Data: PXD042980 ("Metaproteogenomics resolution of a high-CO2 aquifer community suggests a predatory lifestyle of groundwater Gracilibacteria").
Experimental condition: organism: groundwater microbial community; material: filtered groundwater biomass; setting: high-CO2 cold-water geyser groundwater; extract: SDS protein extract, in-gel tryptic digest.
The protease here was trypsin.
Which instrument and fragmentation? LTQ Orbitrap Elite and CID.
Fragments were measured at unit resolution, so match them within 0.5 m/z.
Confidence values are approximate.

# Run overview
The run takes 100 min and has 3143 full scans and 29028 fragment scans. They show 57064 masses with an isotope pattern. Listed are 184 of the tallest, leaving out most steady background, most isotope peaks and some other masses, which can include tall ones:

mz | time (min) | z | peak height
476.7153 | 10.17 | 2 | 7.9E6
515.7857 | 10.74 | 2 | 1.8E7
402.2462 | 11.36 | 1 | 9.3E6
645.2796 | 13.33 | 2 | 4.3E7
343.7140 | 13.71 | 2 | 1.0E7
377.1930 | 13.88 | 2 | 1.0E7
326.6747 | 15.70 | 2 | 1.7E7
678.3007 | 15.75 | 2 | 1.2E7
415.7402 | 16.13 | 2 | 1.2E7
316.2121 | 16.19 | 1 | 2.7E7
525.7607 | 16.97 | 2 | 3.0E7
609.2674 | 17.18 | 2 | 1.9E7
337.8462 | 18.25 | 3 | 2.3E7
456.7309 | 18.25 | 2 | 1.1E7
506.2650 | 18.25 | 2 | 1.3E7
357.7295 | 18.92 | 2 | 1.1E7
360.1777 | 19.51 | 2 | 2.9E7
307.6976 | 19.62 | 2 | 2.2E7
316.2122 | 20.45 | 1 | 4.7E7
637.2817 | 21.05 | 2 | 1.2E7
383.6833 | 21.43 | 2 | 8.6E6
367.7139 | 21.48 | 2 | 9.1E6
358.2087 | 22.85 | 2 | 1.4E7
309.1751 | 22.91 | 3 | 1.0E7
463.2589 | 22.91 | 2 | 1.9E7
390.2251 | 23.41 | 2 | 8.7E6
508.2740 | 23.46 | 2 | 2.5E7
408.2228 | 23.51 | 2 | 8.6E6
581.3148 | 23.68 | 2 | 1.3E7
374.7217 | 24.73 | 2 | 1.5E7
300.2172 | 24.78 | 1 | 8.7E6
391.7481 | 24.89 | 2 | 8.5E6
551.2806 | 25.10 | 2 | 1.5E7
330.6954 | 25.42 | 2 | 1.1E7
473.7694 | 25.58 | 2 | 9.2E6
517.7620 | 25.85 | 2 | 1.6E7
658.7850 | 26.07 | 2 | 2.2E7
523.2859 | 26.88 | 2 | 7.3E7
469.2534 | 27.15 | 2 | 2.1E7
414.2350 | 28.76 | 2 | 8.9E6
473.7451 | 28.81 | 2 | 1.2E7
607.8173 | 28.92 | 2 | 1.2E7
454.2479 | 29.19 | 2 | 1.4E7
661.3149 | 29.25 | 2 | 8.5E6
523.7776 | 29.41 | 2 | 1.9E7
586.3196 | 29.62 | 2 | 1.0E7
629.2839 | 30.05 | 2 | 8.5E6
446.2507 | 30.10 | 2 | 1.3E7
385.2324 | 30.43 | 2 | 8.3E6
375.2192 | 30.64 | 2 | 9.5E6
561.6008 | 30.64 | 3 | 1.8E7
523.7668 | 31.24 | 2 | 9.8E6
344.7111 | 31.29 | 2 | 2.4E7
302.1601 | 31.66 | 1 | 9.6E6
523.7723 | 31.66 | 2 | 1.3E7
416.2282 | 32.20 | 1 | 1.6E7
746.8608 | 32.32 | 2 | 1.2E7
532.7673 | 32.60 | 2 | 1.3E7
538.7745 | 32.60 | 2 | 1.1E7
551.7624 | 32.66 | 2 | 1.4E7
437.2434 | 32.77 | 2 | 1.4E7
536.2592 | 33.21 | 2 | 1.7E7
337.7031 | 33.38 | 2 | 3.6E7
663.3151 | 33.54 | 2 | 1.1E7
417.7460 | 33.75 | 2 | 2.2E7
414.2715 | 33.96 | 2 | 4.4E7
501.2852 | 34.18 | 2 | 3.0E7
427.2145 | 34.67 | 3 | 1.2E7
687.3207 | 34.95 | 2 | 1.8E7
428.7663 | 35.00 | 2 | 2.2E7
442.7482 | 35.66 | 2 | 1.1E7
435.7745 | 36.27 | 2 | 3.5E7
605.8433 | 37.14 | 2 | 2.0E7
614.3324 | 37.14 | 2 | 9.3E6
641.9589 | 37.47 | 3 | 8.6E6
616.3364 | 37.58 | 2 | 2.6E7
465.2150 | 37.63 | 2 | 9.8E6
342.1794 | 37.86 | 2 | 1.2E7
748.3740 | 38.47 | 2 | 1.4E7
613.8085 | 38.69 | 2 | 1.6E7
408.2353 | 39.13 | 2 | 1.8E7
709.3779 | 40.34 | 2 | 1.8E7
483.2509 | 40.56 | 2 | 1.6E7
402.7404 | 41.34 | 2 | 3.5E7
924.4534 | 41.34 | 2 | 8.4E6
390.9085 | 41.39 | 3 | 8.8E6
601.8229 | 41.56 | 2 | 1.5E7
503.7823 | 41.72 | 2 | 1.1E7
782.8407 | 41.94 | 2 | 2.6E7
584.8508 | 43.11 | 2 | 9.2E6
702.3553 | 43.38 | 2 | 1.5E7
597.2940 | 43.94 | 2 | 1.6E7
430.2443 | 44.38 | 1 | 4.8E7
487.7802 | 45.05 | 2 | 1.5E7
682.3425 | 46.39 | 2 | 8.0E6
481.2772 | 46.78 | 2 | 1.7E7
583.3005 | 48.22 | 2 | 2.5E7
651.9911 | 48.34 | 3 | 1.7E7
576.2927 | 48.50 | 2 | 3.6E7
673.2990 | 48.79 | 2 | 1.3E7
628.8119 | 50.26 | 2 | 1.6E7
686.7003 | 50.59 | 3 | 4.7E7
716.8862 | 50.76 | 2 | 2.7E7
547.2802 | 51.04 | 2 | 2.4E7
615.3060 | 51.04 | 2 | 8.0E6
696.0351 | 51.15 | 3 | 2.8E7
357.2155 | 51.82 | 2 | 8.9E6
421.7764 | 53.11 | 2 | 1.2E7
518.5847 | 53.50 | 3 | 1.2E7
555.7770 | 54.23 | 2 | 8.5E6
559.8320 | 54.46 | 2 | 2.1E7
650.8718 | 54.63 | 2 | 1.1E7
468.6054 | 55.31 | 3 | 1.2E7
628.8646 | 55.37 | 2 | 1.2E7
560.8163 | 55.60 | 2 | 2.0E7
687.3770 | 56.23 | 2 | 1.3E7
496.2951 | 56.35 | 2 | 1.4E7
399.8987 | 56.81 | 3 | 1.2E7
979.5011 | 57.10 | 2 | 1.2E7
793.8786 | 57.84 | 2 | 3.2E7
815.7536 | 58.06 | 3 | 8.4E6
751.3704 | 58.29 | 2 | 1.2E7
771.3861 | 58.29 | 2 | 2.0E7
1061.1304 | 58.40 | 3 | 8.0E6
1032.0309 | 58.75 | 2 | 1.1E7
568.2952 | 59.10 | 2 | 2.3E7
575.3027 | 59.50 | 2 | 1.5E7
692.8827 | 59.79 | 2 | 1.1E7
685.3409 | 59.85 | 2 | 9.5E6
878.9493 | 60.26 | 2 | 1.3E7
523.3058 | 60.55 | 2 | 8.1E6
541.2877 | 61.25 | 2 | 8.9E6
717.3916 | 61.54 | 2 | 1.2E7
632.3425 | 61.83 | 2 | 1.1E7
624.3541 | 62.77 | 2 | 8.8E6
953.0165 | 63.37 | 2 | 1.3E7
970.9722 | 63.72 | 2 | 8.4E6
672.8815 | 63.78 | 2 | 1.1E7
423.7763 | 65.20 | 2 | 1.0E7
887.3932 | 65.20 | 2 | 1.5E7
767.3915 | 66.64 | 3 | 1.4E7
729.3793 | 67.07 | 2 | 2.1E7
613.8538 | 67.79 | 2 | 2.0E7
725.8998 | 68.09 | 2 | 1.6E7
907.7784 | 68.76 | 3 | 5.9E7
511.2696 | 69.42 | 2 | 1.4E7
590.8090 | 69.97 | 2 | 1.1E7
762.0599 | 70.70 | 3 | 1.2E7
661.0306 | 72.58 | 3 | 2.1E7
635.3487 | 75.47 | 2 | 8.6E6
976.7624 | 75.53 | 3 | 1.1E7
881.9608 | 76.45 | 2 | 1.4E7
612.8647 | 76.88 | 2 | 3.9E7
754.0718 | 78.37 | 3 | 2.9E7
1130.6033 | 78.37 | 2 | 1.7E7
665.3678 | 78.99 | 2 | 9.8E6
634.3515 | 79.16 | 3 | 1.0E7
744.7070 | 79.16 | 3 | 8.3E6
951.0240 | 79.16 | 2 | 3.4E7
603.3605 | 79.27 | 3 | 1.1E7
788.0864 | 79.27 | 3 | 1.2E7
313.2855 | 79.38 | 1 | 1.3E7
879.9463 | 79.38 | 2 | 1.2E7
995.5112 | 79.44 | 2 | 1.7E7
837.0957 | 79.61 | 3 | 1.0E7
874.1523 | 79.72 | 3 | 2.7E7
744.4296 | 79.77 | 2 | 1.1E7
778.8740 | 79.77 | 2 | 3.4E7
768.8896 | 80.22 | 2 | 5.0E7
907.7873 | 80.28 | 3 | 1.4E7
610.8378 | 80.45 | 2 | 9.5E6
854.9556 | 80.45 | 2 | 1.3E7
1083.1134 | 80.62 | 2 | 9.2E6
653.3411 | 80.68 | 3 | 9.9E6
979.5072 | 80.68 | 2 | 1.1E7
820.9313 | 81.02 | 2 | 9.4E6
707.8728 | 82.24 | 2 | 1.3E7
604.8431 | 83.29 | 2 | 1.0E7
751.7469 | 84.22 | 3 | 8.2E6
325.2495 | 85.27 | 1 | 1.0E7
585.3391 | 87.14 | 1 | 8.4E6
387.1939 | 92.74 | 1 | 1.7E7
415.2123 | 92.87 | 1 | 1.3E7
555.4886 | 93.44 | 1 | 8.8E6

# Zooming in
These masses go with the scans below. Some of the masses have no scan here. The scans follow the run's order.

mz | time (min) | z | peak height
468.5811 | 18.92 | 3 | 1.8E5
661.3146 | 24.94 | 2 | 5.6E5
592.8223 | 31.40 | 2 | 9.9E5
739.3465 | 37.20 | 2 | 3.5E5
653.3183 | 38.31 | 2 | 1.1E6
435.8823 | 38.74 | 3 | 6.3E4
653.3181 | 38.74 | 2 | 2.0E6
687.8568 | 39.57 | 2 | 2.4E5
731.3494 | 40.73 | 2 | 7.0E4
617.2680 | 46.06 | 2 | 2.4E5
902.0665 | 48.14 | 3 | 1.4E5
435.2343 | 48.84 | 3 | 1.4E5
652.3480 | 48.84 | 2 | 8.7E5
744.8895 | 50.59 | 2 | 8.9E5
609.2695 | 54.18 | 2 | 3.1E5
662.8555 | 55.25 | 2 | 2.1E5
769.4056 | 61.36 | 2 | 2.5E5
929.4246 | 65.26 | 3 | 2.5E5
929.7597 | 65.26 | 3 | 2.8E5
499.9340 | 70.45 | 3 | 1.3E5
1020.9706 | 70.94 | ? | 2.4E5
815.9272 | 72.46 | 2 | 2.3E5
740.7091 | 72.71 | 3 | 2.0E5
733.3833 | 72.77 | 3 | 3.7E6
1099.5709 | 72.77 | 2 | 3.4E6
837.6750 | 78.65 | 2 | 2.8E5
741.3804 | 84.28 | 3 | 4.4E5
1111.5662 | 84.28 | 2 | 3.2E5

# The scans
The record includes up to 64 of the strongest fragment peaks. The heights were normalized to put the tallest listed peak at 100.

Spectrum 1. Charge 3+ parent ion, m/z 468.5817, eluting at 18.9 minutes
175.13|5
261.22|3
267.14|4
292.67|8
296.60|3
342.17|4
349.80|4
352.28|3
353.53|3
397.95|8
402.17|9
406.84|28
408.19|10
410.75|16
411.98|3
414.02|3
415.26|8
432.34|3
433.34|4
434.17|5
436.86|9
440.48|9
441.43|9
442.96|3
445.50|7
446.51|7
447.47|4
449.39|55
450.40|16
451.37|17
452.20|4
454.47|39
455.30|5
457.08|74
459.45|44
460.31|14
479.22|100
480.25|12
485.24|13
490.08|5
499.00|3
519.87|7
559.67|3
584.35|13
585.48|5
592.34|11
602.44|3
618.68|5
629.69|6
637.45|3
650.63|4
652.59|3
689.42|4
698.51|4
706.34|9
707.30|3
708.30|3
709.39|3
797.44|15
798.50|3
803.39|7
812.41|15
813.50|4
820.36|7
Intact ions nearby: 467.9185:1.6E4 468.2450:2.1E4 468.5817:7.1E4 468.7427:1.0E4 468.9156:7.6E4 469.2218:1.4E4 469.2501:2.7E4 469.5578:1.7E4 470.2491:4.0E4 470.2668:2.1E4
Sequence: KSPTAVNNLAM[Oxidation]NK 99%
Peak annotations:
479.22 → y4
454.47 → b9-H2O 2+
406.84 → b8 2+
410.75 → y7 2+
812.41 → b8
584.35 → b6
485.24 → b5
480.25 → y4 isotope
592.34 → y5
408.19 → y3
706.34 → y6
292.67 → b6 2+
397.95 → b8-H2O 2+
820.36 → y7
585.48 → b6 isotope
813.50 → b8 isotope
349.80 → b7 2+
698.51 → b7
261.22 → y2
707.30 → y6 isotope

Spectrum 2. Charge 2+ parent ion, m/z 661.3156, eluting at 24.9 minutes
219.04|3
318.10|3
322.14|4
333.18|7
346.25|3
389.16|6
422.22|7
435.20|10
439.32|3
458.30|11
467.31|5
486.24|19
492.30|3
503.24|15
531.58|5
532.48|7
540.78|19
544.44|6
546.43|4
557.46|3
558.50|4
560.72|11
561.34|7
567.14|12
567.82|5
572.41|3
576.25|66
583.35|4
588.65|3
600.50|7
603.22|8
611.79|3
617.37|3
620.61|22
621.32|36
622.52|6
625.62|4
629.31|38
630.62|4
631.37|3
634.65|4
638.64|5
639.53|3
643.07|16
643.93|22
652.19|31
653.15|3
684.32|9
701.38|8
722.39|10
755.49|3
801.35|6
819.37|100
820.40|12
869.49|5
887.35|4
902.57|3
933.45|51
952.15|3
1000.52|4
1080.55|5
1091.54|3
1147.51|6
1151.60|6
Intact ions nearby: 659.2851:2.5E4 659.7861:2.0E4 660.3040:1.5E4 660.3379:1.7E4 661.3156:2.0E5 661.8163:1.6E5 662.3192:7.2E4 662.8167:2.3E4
Sequence: AVAM[Oxidation]NPTEGLM[Oxidation]R 99%
Peak annotations:
819.37 → y7
576.25 → y10 2+
933.45 → y8
621.32 → y5
652.19 → precursor-H2O 2+
540.78 → y9 2+
486.24 → b5-NH3
503.24 → b5
820.40 → y7 isotope
458.30 → y8-H2O 2+
435.20 → y3
722.39 → y6
684.32 → b7-NH3
701.38 → b7
603.22 → y5-H2O
801.35 → y7-H2O
389.16 → b4
1151.60 → y10
1147.51 → b11
869.49 → b9-H2O
467.31 → y8 2+
1080.55 → y9
322.14 → y2
1000.52 → b10
887.35 → b9
583.35 → b6-NH3
492.30 → y4

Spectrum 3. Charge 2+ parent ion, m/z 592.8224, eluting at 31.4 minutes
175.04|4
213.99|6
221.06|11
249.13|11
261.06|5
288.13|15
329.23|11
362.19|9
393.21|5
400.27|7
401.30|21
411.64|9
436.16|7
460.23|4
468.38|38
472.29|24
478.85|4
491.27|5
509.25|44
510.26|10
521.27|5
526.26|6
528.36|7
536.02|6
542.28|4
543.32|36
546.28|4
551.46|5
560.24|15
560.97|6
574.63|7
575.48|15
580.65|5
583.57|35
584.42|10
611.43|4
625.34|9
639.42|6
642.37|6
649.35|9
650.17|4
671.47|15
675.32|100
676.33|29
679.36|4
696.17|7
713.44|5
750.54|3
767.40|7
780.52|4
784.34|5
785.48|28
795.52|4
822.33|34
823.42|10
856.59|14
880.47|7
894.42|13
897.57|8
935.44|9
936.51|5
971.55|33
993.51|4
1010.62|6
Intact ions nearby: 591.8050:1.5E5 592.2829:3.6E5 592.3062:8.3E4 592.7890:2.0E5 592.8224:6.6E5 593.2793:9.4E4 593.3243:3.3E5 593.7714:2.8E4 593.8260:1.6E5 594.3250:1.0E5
Sequence: VNDANQAAILR 99%
Peak annotations:
543.32 → y5
583.57 → precursor-H2O 2+
971.55 → y9
785.48 → y7
472.29 → y4
401.30 → y3
288.13 → y2
671.47 → y6
856.59 → y8
329.23 → b3
625.34 → b6-NH3
897.57 → b9
880.47 → b9-NH3
696.17 → b7-NH3
400.27 → b4
642.37 → b6
1010.62 → b10
213.99 → b2
526.26 → y5-NH3
713.44 → b7
784.34 → b8
993.51 → b10-NH3
175.04 → y1

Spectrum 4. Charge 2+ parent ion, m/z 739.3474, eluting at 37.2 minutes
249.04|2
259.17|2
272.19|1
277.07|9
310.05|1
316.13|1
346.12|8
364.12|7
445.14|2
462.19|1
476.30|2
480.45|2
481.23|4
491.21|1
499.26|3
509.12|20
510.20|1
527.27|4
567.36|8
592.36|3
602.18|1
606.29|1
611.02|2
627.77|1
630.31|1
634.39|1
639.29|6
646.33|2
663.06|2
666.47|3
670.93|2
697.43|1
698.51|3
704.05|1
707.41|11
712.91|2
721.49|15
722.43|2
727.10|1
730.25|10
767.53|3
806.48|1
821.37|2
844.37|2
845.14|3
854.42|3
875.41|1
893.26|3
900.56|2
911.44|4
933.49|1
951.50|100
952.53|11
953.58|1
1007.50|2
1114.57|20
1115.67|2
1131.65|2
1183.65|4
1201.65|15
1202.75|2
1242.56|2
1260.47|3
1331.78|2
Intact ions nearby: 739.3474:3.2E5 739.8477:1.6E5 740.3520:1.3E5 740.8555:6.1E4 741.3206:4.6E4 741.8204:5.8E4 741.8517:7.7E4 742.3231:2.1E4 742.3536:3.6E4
Sequence: M[Oxidation]ESYPSTVSYVAK 99%
Peak annotations:
951.50 → y9
509.12 → b4-H2O
1114.57 → y10
1201.65 → y11
952.53 → y9 isotope
730.25 → precursor-H2O 2+
277.07 → b2
346.12 → b3-H2O
567.36 → y5
364.12 → b3
1183.65 → y11-H2O
527.27 → b4
911.44 → b8
854.42 → y8
767.53 → y7
1260.47 → b11
499.26 → a4
666.47 → y6
592.36 → y11-H2O 2+
893.26 → b8-H2O
476.30 → y9 2+
1242.56 → b11-H2O
1115.67 → y10 isotope
259.17 → b2-H2O
1202.75 → y11 isotope
510.20 → b4-H2O isotope

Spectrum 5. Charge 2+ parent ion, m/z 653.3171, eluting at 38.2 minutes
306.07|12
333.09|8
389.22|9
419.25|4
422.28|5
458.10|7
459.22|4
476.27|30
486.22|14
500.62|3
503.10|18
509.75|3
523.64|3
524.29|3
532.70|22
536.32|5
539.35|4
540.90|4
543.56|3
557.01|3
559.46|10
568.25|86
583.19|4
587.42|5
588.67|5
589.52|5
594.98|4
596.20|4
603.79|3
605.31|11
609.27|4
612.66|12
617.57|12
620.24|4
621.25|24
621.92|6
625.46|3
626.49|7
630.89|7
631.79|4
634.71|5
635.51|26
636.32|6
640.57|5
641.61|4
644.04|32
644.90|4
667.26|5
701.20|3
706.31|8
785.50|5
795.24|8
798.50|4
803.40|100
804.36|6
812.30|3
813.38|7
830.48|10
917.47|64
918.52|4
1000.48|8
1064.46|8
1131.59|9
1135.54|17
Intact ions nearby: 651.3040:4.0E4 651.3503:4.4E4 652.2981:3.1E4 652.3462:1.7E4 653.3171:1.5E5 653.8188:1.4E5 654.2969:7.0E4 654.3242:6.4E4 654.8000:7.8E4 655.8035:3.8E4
Against scan 2, the neutral mass is about 16.00 Da lighter. Shared peaks include scan 2's b4, b5 and b10. Moved by the same mass: scan 2's b11 to 1131.59, y2 to 306.07, y3 to 419.25, y4 to 476.27, y5 to 605.31.
Sequence: AVAM[Oxidation]NPTEGLMR 99%
Peak annotations:
803.40 → y7
568.25 → y10 2+
917.47 → y8
644.04 → precursor-H2O 2+
476.27 → y4
532.70 → y9 2+
503.10 → b5
1135.54 → y10
486.22 → b5-NH3
306.07 → y2
605.31 → y5
559.46 → y10-H2O 2+
830.48 → b8
1131.59 → b11
389.22 → b4
1064.46 → y9
706.31 → y6
1000.48 → b10
813.38 → b8-NH3
804.36 → y7 isotope
918.52 → y8 isotope
583.19 → b6-NH3
419.25 → y3
812.30 → b8-H2O

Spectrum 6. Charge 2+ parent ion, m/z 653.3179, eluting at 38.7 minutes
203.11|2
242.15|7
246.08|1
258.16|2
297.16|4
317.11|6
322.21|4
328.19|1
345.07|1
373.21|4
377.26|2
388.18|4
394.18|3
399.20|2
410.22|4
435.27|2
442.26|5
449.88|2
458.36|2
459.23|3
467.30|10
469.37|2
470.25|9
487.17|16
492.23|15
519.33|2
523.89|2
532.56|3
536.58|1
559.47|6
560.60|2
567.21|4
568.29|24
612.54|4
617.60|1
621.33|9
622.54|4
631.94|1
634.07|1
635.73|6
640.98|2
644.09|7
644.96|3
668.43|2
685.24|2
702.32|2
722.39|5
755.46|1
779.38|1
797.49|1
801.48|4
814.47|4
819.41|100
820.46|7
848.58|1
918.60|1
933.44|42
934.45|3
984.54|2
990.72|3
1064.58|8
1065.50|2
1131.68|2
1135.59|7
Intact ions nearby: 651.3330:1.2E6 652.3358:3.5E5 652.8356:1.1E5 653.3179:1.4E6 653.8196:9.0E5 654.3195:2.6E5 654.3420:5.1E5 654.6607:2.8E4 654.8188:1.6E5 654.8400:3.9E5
Same precursor as scan 5. A modification may sit on another residue here, which would move the fragments between the two sites. Recurring here: that scan's b11, y9, y10 and y10 2+.
Sequence: AVAMNPTEGLM[Oxidation]R 99%
Peak annotations:
819.41 → y7
933.44 → y8
568.29 → y10 2+
487.17 → b5
492.23 → y4
467.30 → y8 2+
621.33 → y5
470.25 → b5-NH3
1064.58 → y9
242.15 → b3
1135.59 → y10
820.46 → y7 isotope
722.39 → y6
814.47 → b8
410.22 → y7 2+
801.48 → y7-H2O
373.21 → b4
322.21 → y2
567.21 → b6-NH3
934.45 → y8 isotope
459.23 → a5
1131.68 → b11
469.37 → b5-H2O
984.54 → b10
435.27 → y3
1065.50 → y9 isotope

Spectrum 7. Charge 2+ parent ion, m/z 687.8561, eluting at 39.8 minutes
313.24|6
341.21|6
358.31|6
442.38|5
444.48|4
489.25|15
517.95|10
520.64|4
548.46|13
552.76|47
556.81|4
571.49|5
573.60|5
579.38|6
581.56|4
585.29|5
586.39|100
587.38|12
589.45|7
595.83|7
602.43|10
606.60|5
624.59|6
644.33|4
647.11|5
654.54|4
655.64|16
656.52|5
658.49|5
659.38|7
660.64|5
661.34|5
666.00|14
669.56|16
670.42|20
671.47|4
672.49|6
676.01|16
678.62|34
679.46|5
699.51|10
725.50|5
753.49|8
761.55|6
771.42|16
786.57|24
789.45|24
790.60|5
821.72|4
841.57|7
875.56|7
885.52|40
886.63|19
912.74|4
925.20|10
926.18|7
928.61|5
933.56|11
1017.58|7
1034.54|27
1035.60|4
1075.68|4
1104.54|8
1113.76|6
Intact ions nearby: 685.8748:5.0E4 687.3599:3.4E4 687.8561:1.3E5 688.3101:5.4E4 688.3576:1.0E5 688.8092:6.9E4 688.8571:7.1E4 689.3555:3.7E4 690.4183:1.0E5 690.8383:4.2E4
Sequence: ALGVTM[Oxidation]SLPAQDR 99%
Peak annotations:
586.39 → y5
678.62 → precursor-H2O 2+
1034.54 → y9
789.45 → b8
786.57 → y7
771.42 → b8-H2O
489.25 → y4
587.38 → y5 isotope
933.56 → y8
517.95 → y9 2+
699.51 → y6
1017.58 → y9-NH3
589.45 → b6
341.21 → b4
313.24 → a4
761.55 → a8
442.38 → b5
658.49 → b7-H2O
790.60 → b8 isotope
571.49 → b6-H2O
1035.60 → y9 isotope

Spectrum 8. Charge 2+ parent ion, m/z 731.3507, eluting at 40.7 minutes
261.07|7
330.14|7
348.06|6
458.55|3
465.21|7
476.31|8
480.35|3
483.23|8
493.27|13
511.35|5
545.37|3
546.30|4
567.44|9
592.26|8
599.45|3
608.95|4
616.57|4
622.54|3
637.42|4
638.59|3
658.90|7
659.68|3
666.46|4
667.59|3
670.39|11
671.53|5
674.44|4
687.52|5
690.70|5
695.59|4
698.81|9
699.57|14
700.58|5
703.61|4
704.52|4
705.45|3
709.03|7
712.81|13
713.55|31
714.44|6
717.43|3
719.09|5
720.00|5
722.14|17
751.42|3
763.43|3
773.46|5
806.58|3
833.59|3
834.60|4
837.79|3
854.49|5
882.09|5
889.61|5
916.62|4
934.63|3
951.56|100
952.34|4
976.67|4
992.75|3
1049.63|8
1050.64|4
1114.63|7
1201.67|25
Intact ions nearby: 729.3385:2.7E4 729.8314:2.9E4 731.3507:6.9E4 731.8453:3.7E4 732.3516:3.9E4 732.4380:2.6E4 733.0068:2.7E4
Against scan 4, this peptide measures about 15.99 Da lighter. Shared peaks include scan 4's y5, y6, y8, y9, y9 2+, y10 and y11. Moved by the same mass: scan 4's b2 to 261.07, b4 to 511.35.
Sequence: MESYPSTVSYVAK 99%
Peak annotations:
951.56 → y9
1201.67 → y11
722.14 → precursor-H2O 2+
493.27 → b4-H2O
567.44 → y5
476.31 → y9 2+
483.23 → a4
330.14 → b3-H2O
261.07 → b2
1114.63 → y10
854.49 → y8
511.35 → b4
666.46 → y6
480.35 → y4

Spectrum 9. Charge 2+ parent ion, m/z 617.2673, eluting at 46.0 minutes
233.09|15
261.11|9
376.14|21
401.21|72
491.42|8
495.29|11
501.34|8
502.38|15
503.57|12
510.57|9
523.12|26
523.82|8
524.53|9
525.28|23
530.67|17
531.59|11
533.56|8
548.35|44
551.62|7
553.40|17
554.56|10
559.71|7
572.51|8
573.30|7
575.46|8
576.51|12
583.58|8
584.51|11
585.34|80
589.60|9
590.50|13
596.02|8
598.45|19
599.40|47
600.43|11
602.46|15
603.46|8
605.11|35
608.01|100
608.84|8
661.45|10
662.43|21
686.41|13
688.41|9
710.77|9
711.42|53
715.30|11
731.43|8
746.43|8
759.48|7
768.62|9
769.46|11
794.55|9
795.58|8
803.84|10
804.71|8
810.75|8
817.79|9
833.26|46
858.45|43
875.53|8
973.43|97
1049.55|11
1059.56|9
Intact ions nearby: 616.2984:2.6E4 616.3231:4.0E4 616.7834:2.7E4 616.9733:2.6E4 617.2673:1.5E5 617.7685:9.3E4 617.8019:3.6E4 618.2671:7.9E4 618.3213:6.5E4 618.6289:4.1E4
Sequence: M[Oxidation]IDFYM[Oxidation]PER 99%
Peak annotations:
608.01 → precursor-H2O 2+
973.43 → y7
401.21 → y3
711.42 → y5
833.26 → b6
548.35 → y4
858.45 → y6
523.12 → b4
376.14 → b3
233.09 → a2
686.41 → b5
261.11 → b2
1059.56 → b8

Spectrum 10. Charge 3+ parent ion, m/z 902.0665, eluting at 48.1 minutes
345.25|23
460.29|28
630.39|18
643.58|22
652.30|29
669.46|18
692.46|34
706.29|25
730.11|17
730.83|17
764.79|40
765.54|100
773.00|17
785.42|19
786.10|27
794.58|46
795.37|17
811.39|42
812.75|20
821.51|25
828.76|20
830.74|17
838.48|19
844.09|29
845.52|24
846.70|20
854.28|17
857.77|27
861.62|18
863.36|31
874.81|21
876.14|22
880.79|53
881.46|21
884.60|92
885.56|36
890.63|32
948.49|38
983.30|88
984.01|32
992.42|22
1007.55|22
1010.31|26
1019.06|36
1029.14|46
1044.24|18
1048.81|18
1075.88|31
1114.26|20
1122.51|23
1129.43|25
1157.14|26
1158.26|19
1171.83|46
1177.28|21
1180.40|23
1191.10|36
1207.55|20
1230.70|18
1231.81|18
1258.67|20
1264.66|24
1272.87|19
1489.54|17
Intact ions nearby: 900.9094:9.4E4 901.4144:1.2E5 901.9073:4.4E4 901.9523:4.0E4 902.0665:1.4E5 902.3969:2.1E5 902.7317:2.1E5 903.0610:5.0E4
Sequence: MGAWSADSKTHVAHM[Oxidation]SSGDFYGSEK via the M+2 peak 30%; or none of these 70%
Peak annotations:
765.54 → y14 2+
884.60 → y16 2+
857.77 → b16 2+ or y24 3+
1129.43 → y21 2+
845.52 → y7
345.25 → y3-H2O
992.42 → y18 2+
730.11 → y6

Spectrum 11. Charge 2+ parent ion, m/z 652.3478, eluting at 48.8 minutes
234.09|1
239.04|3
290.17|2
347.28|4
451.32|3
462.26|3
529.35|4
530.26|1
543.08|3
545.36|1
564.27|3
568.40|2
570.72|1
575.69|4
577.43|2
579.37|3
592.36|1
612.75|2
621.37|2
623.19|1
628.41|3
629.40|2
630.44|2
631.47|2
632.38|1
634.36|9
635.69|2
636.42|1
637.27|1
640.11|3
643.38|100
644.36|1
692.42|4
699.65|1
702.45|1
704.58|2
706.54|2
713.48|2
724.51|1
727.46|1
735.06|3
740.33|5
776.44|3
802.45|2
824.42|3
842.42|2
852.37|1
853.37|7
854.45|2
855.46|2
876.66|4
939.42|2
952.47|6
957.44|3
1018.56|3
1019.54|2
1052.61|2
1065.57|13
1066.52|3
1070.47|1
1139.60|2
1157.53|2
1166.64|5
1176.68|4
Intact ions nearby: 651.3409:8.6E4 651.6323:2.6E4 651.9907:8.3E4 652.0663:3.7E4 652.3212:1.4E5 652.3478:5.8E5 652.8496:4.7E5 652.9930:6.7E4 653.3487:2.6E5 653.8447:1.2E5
Sequence: HTLVIYDDLSK 99%
Peak annotations:
643.38 → precursor-H2O 2+
1065.57 → y9
853.37 → y7
952.47 → y8
740.33 → y6
1166.64 → y10
347.28 → y3
462.26 → y4
239.04 → b2
451.32 → b4
824.42 → b7-H2O
957.44 → b8
564.27 → b5
1066.52 → y9 isotope
939.42 → b8-H2O
1052.61 → b9-H2O
842.42 → b7
854.45 → y7 isotope

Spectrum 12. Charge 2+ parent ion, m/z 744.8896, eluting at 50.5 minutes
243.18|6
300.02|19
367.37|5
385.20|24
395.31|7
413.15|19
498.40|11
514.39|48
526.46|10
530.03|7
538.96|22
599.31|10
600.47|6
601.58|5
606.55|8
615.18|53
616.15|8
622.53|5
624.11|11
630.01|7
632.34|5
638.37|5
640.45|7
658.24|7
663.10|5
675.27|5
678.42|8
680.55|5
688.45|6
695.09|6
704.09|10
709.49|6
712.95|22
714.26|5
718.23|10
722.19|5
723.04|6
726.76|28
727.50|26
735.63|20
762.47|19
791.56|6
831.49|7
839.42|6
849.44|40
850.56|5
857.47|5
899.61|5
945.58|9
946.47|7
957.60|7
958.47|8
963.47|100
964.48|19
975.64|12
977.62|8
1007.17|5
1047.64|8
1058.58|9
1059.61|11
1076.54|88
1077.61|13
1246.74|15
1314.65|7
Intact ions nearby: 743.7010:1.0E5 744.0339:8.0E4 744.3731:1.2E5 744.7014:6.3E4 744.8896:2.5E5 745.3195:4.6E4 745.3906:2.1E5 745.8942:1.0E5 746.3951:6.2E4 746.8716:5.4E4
Sequence: IEGIINSM[Oxidation]TPLER 99%
Peak annotations:
963.47 → y8
1076.54 → y9
615.18 → y11-H2O 2+ or y5
514.39 → y4
849.44 → y7
727.50 → b7
385.20 → a4
538.96 → y9 2+
964.48 → y8 isotope
762.47 → y6
413.15 → b4
1246.74 → y11
1077.61 → y9 isotope
975.64 → b9
1059.61 → y9-NH3
624.11 → y11 2+
498.40 → a5
526.46 → b5
945.58 → y8-H2O
1058.58 → y9-H2O
958.47 → b9-NH3
957.60 → b9-H2O
831.49 → y7-H2O
640.45 → b6
1314.65 → b12
395.31 → b4-H2O
709.49 → b7-H2O
243.18 → b2
688.45 → y12 2+
622.53 → b6-H2O
850.56 → y7 isotope
857.47 → b8-NH3

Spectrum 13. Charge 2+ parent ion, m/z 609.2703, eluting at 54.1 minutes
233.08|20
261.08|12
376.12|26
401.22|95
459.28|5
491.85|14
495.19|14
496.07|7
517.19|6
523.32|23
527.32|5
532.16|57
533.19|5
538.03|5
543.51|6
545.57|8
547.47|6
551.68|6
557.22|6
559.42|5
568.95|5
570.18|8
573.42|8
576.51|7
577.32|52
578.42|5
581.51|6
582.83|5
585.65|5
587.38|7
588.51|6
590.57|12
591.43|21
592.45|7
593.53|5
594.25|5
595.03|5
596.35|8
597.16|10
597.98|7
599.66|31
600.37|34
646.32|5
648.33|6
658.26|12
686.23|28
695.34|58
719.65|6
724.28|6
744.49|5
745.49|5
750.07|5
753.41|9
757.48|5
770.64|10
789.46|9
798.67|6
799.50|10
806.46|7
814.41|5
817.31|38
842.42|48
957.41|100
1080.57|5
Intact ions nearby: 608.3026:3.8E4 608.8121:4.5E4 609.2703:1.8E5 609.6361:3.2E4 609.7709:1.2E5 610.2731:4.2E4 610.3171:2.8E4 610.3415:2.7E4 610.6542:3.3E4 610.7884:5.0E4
Compared with scan 9, this peptide measures about 15.99 Da lighter. Recurring here: that scan's b2, b3, b4, b5 and y3. Shifted by that mass: that scan's b6 to 817.31, y4 to 532.16, y5 to 695.34, y6 to 842.42, y7 to 957.41.
Sequence: M[Oxidation]IDFYMPER 99%
Peak annotations:
957.41 → y7
401.22 → y3
695.34 → y5
532.16 → y4
842.42 → y6
817.31 → b6
600.37 → precursor-H2O 2+
686.23 → b5
376.12 → b3
523.32 → b4
233.08 → a2
495.19 → a4
261.08 → b2
658.26 → a5
533.19 → y4 isotope

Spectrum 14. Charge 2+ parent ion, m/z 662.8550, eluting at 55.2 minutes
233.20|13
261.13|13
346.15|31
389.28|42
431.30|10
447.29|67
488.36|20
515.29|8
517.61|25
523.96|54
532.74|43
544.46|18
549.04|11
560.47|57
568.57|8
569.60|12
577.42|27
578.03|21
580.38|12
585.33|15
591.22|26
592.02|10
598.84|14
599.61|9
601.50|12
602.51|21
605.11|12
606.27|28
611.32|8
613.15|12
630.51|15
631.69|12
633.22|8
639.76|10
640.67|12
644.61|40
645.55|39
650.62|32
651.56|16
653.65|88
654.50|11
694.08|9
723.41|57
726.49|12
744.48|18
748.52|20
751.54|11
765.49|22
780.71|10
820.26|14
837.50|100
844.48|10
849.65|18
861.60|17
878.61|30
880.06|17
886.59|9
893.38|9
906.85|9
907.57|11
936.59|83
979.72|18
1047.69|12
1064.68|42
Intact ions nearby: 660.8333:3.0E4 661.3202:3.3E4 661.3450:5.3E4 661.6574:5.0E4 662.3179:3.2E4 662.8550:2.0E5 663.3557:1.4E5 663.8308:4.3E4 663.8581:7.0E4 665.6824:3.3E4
Sequence: IFQVNYLTGNR 99%
Peak annotations:
837.50 → y7
653.65 → precursor-H2O 2+
936.59 → y8
447.29 → y4
723.41 → y6
560.47 → y5
532.74 → y9 2+
389.28 → b3
1064.68 → y9
346.15 → y3
878.61 → b7
765.49 → b6
602.51 → b5
488.36 → b4
748.52 → b6-NH3
979.72 → b8
861.60 → b7-NH3
233.20 → a2
261.13 → b2

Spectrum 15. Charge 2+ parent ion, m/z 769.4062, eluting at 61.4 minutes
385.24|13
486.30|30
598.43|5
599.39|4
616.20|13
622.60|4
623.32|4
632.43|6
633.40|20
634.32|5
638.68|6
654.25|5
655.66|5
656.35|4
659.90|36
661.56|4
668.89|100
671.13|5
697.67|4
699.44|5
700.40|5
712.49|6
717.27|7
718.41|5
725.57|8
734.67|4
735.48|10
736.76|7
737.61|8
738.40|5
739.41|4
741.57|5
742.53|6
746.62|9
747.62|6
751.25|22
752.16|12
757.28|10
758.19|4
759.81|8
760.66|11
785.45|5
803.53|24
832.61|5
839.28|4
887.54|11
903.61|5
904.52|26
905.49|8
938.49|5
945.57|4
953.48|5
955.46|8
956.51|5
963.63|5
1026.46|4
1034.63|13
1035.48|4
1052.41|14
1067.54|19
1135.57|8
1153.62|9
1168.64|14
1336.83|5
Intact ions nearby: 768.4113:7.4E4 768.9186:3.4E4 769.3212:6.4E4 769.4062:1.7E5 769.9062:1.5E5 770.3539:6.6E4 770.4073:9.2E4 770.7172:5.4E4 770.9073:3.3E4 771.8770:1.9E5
Sequence: SNPATYTGLFTPIR 98%
Peak annotations:
668.89 → y12 2+
659.90 → y12-H2O 2+
486.30 → y4
904.52 → y8
803.53 → y7
633.40 → y5
1067.54 → y9
1168.64 → y10
1052.41 → b10
616.20 → b6-H2O
385.24 → y3
760.66 → precursor-H2O 2+
887.54 → y8-NH3
735.48 → b7
746.62 → y6
1153.62 → b11
905.49 → b9
1135.57 → b11-H2O
717.27 → b7-H2O
747.62 → y6 isotope
1336.83 → y12
634.32 → b6
785.45 → y7-H2O

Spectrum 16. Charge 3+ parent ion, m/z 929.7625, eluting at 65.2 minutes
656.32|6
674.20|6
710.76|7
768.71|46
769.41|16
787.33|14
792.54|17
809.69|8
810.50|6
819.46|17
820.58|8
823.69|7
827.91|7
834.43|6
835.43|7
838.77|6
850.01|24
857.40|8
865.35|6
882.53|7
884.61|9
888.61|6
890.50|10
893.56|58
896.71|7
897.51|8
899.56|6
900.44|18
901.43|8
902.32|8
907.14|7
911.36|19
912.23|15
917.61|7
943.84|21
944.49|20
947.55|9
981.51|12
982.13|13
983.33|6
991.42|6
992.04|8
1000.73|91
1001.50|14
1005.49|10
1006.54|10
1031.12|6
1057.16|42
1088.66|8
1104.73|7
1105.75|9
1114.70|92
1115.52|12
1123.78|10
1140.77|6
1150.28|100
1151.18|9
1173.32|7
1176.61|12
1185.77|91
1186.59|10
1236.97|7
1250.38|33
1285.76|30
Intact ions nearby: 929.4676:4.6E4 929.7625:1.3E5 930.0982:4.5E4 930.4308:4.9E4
Sequence: TDAEAADLLTSDYDENDKPFITGER via the M+1 peak 99%
Peak annotations:
1150.28 → y20 2+
1114.70 → y19 2+
1185.77 → y21 2+
1000.73 → y17 2+
893.56 → y15 2+
1057.16 → y18 2+
1250.38 → y22 2+
1285.76 → y23 2+
850.01 → y14 2+
943.84 → y16 2+
911.36 → b17-H2O 2+
900.44 → b9
819.46 → y7
792.54 → y13 2+
769.41 → b8-H2O
787.33 → b8
1176.61 → y10
947.55 → y8
820.58 → y7 isotope
901.43 → b9 isotope
1088.66 → b11
710.76 → y12 2+
656.32 → b7-H2O
674.20 → b7

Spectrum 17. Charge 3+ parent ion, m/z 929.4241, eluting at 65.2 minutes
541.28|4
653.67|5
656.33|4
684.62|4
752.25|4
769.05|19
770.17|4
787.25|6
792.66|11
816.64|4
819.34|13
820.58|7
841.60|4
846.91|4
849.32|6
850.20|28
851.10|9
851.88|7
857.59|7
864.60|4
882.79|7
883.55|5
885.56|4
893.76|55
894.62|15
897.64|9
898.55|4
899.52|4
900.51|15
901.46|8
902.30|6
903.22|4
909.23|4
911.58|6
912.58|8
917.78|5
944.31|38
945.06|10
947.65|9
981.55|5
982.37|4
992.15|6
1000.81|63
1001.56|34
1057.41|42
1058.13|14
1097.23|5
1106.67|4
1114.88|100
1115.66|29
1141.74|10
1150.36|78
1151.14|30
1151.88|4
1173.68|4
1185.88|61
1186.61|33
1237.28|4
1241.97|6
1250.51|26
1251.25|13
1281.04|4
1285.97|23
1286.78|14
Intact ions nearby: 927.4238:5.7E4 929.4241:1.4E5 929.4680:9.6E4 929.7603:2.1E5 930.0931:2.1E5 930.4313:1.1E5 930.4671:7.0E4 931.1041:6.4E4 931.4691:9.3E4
Sequence: TDAEAADLLTSDYDENDKPFITGER 99%
Peak annotations:
1114.88 → y19 2+
1150.36 → y20 2+
1000.81 → y17 2+
1185.88 → y21 2+
893.76 → y15 2+
1057.41 → y18 2+
944.31 → y16 2+
850.20 → y14 2+
1250.51 → y22 2+
1285.97 → y23 2+
900.51 → b9
819.34 → y7
792.66 → y13 2+
947.65 → y8
901.46 → b9 isotope
541.28 → b6-H2O
656.33 → b7-H2O

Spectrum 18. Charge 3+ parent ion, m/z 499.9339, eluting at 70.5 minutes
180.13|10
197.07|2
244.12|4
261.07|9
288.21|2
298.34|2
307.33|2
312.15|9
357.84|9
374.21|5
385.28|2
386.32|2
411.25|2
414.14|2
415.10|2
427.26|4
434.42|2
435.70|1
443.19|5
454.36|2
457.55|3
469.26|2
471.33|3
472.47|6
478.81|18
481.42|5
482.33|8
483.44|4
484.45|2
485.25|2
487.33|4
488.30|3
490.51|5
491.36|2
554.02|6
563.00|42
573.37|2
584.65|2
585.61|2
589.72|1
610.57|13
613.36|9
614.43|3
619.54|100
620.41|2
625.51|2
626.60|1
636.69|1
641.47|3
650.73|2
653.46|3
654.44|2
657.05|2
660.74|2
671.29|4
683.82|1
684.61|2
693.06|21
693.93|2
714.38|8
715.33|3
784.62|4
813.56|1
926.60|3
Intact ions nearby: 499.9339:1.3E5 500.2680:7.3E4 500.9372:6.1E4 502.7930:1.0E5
Sequence: LM[Oxidation]LPLSLTWDHR 99%
Peak annotations:
619.54 → y10 2+
563.00 → y9 2+
693.06 → y11 2+
610.57 → y10-H2O 2+
261.07 → b2
312.15 → y2
357.84 → y5 2+
613.36 → y4
714.38 → y5
374.21 → b3
671.29 → b6
427.26 → y3
784.62 → b7
471.33 → b4
614.43 → y4 isotope
715.33 → y5 isotope
307.33 → y4 2+

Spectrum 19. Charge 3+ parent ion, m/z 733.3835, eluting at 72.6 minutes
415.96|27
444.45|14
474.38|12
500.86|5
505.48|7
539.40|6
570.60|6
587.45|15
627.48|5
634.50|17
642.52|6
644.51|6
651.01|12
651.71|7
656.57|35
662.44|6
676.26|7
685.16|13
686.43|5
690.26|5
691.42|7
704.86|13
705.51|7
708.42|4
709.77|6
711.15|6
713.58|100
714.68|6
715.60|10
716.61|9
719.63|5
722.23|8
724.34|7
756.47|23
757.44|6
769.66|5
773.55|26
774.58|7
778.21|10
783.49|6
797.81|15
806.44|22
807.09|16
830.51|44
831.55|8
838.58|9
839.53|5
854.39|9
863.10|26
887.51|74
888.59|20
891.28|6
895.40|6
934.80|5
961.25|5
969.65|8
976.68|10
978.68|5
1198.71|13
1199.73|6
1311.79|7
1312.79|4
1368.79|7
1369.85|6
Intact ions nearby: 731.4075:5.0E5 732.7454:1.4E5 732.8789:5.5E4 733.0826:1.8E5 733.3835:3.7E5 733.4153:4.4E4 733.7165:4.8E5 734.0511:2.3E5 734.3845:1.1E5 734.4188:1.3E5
Sequence: IFNVLGEPVDNLGPVETEQK 99%
Peak annotations:
713.58 → y13 2+
887.51 → y8
830.51 → y7
656.57 → b12 2+
415.96 → y7 2+
863.10 → y16 2+
773.55 → b7
756.47 → b7-NH3
806.44 → y15 2+
888.59 → y8 isotope
634.50 → y5
587.45 → b5
444.45 → y8 2+
685.16 → b13 2+
1198.71 → b11
474.38 → b4
778.21 → y14 2+
838.58 → b16-H2O 2+
969.65 → b9
831.55 → y7 isotope
774.58 → b7 isotope
505.48 → y4
1368.79 → b13
1311.79 → b12
1369.85 → b13 isotope
757.44 → b7-NH3 isotope
644.51 → b6
1199.73 → b11 isotope
500.86 → y9 2+
627.48 → b6-NH3
1312.79 → b12 isotope

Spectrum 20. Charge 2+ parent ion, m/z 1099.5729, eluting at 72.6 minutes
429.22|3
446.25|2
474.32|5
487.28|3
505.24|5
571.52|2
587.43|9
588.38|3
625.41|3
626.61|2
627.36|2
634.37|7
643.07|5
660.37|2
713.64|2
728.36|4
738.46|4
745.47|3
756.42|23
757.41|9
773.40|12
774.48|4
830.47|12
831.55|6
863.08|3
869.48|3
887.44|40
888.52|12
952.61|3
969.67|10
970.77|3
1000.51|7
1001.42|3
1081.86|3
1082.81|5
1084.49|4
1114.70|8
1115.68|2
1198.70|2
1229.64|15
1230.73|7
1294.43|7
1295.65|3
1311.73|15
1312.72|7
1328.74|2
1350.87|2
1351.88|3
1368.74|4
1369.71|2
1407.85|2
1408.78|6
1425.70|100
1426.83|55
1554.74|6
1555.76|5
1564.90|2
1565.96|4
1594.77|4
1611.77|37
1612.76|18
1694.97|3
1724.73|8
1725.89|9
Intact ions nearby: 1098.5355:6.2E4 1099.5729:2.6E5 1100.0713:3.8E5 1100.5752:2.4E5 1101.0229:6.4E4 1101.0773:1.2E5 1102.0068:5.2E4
Same neutral mass as scan 19, at another charge and at about the same time. The peaks in common include scan 19's b11, b12, b13, y4, y5, y7, y8 and y16 2+.
Sequence: IFNVLGEPVDNLGPVETEQK 99%
Peak annotations:
1425.70 → y13
1426.83 → y13 isotope
887.44 → y8
1611.77 → y15
756.42 → b7-NH3
1612.76 → y15 isotope
1229.64 → y11
1311.73 → b12
830.47 → y7
888.52 → y8 isotope
773.40 → b7
969.67 → b9 or y18 2+
757.41 → b7-NH3 isotope
587.43 → b5
1114.70 → y10
634.37 → y5
1000.51 → y9
1312.72 → b12 isotope
1230.73 → y11 isotope
1408.78 → y13-NH3
1554.74 → y14
831.55 → y7 isotope
505.24 → y4
474.32 → b4
1555.76 → y14 isotope
774.48 → b7 isotope
1594.77 → y15-NH3
1368.74 → b13
1084.49 → b10
1001.42 → y9 isotope
863.08 → y16 2+
588.38 → b5 isotope
487.28 → y4-H2O
869.48 → y8-H2O
952.61 → b9-NH3
745.47 → a7
1564.90 → b15
1369.71 → b13 isotope
1115.68 → y10 isotope
627.36 → b6-NH3
1198.70 → b11
1407.85 → y13-H2O
1328.74 → y12
446.25 → a4

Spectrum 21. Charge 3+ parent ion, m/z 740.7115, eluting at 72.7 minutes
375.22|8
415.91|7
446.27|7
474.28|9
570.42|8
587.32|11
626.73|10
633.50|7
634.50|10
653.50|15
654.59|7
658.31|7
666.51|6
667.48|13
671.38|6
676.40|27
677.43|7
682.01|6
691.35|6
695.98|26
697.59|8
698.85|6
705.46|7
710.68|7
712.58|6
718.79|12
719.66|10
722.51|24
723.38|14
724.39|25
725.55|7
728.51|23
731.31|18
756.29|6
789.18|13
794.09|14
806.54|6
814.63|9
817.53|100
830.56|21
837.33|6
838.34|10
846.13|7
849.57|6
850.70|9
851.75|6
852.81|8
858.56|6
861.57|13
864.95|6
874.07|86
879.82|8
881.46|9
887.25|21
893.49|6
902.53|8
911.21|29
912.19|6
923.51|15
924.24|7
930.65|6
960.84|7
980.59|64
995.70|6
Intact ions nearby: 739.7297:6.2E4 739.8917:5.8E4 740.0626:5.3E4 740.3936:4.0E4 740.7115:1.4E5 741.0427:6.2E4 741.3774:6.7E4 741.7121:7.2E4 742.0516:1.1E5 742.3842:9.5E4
Sequence: IFNVLGEPVDNLGPVETEQK with a sodium ion in place of a proton (+21.982 Da); the site is not settled 40%; or none of these 60%
Peak annotations:
817.53 → y15 2+
874.07 → y16 2+
980.59 → y18 2+
695.98 → b13 2+
887.25 → y8
830.56 → y7
923.51 → y17 2+
794.09 → b15 2+
667.48 → b12 2+
789.18 → y14 2+
587.32 → b5
634.50 → y5
474.28 → b4
375.22 → b3

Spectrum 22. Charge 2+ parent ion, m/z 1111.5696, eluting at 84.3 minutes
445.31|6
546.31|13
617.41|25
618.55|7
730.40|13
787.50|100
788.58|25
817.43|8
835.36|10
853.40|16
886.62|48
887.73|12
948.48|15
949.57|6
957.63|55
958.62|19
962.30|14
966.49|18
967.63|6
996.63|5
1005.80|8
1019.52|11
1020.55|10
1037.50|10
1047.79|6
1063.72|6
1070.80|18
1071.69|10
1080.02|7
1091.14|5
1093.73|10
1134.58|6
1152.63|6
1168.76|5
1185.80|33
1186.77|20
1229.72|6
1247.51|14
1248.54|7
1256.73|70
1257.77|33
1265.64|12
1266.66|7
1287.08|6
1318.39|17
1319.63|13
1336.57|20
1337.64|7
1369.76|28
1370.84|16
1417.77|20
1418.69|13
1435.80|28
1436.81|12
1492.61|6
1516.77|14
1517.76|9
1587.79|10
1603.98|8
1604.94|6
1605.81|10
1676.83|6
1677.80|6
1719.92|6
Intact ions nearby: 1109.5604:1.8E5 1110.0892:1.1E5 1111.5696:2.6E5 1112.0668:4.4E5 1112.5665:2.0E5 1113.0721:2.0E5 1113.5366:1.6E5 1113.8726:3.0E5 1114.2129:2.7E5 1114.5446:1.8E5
Sequence: SGETTDDFIADLAVALGTGQIK 90%
Peak annotations:
787.50 → y8
1256.73 → y13
957.63 → y10
886.62 → y9
1185.80 → y12
1257.77 → y13 isotope
1369.76 → y14
1435.80 → b14
788.58 → y8 isotope
1186.77 → y12 isotope
1417.77 → b14-H2O
1336.57 → b13
958.62 → y10 isotope
966.49 → b9
1070.80 → y11
853.40 → b8
1370.84 → y14 isotope
948.48 → b9-H2O
1247.51 → b12-H2O
1516.77 → y15
1418.69 → b14-H2O isotope
546.31 → y5
1436.81 → b14 isotope
1265.64 → b12
887.73 → y9 isotope
1019.52 → b10-H2O
1037.50 → b10
835.36 → b8-H2O
1071.69 → y11 isotope
1517.76 → y15 isotope
1337.64 → b13 isotope
1266.66 → b12 isotope
1248.54 → b12-H2O isotope
1676.83 → b17
1152.63 → b11
1677.80 → b17 isotope
949.57 → b9-H2O isotope
967.63 → b9 isotope
1134.58 → b11-H2O
445.31 → y4
1168.76 → y12-NH3

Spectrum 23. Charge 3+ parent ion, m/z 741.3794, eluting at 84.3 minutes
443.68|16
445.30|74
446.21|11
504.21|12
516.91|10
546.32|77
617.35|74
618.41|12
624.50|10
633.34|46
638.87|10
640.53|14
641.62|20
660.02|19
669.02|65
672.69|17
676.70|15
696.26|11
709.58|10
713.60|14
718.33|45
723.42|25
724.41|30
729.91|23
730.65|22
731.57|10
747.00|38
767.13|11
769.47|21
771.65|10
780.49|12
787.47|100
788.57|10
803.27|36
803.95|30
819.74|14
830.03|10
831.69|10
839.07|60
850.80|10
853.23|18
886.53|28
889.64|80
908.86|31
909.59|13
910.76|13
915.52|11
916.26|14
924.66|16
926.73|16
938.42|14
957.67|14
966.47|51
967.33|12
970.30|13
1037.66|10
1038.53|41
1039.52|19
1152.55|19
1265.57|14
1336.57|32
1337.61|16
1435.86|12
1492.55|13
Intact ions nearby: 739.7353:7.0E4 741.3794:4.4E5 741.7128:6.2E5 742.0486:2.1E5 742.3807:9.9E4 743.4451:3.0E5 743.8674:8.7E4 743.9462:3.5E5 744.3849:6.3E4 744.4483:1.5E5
Same neutral mass as scan 22, in a different charge state and at about the same time. The peaks in common include scan 22's b11, b12, b13, y4, y5, y8, y9 and y10.
Sequence: SGETTDDFIADLAVALGTGQIK 98%
Peak annotations:
787.47 → y8
889.64 → b18 2+
546.32 → y5
445.30 → y4
669.02 → b13 2+
839.07 → b17 2+
966.47 → b9
633.34 → b12 2+
718.33 → b14 2+
1038.53 → b21 2+
1336.57 → b13
908.86 → b19-H2O 2+
886.53 → y9
769.47 → y8-H2O
1152.55 → b11
660.02 → b13-H2O 2+
853.23 → b8
1337.61 → b13 isotope
924.66 → y18 2+
1265.57 → b12
957.67 → y10
938.42 → a9
967.33 → b9 isotope
446.21 → y4 isotope
915.52 → y18-H2O 2+
709.58 → b14-H2O 2+
788.57 → y8 isotope
830.03 → b17-H2O 2+
624.50 → b12-H2O 2+

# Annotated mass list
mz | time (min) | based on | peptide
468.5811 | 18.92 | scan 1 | KSPTAVNNLAM[Oxidation]NK
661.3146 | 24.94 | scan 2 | AVAM[Oxidation]NPTEGLM[Oxidation]R
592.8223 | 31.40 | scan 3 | VNDANQAAILR
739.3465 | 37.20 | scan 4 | M[Oxidation]ESYPSTVSYVAK
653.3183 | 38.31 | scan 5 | AVAM[Oxidation]NPTEGLMR
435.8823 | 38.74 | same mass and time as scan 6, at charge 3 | AVAMNPTEGLM[Oxidation]R
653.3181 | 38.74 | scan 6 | AVAMNPTEGLM[Oxidation]R
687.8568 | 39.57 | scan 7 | ALGVTM[Oxidation]SLPAQDR
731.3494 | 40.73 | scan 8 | MESYPSTVSYVAK
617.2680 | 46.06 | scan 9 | M[Oxidation]IDFYM[Oxidation]PER
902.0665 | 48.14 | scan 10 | MGAWSADSKTHVAHM[Oxidation]SSGDFYGSEK via the M+2 peak (only a guess)
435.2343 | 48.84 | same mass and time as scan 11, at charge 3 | HTLVIYDDLSK
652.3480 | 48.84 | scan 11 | HTLVIYDDLSK
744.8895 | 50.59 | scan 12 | IEGIINSM[Oxidation]TPLER
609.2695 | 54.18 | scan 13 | M[Oxidation]IDFYMPER
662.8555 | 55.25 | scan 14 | IFQVNYLTGNR
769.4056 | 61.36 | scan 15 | SNPATYTGLFTPIR
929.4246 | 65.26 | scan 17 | TDAEAADLLTSDYDENDKPFITGER
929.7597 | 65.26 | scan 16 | TDAEAADLLTSDYDENDKPFITGER via the M+1 peak
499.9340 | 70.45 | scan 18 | LM[Oxidation]LPLSLTWDHR
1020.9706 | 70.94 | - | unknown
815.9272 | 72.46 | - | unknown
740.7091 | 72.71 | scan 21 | IFNVLGEPVDNLGPVETEQK plus a sodium ion in place of a proton (+21.982 Da), site not determined (only a guess)
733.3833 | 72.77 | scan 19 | IFNVLGEPVDNLGPVETEQK
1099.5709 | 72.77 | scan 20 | IFNVLGEPVDNLGPVETEQK
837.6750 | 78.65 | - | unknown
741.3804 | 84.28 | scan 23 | SGETTDDFIADLAVALGTGQIK
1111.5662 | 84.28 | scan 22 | SGETTDDFIADLAVALGTGQIK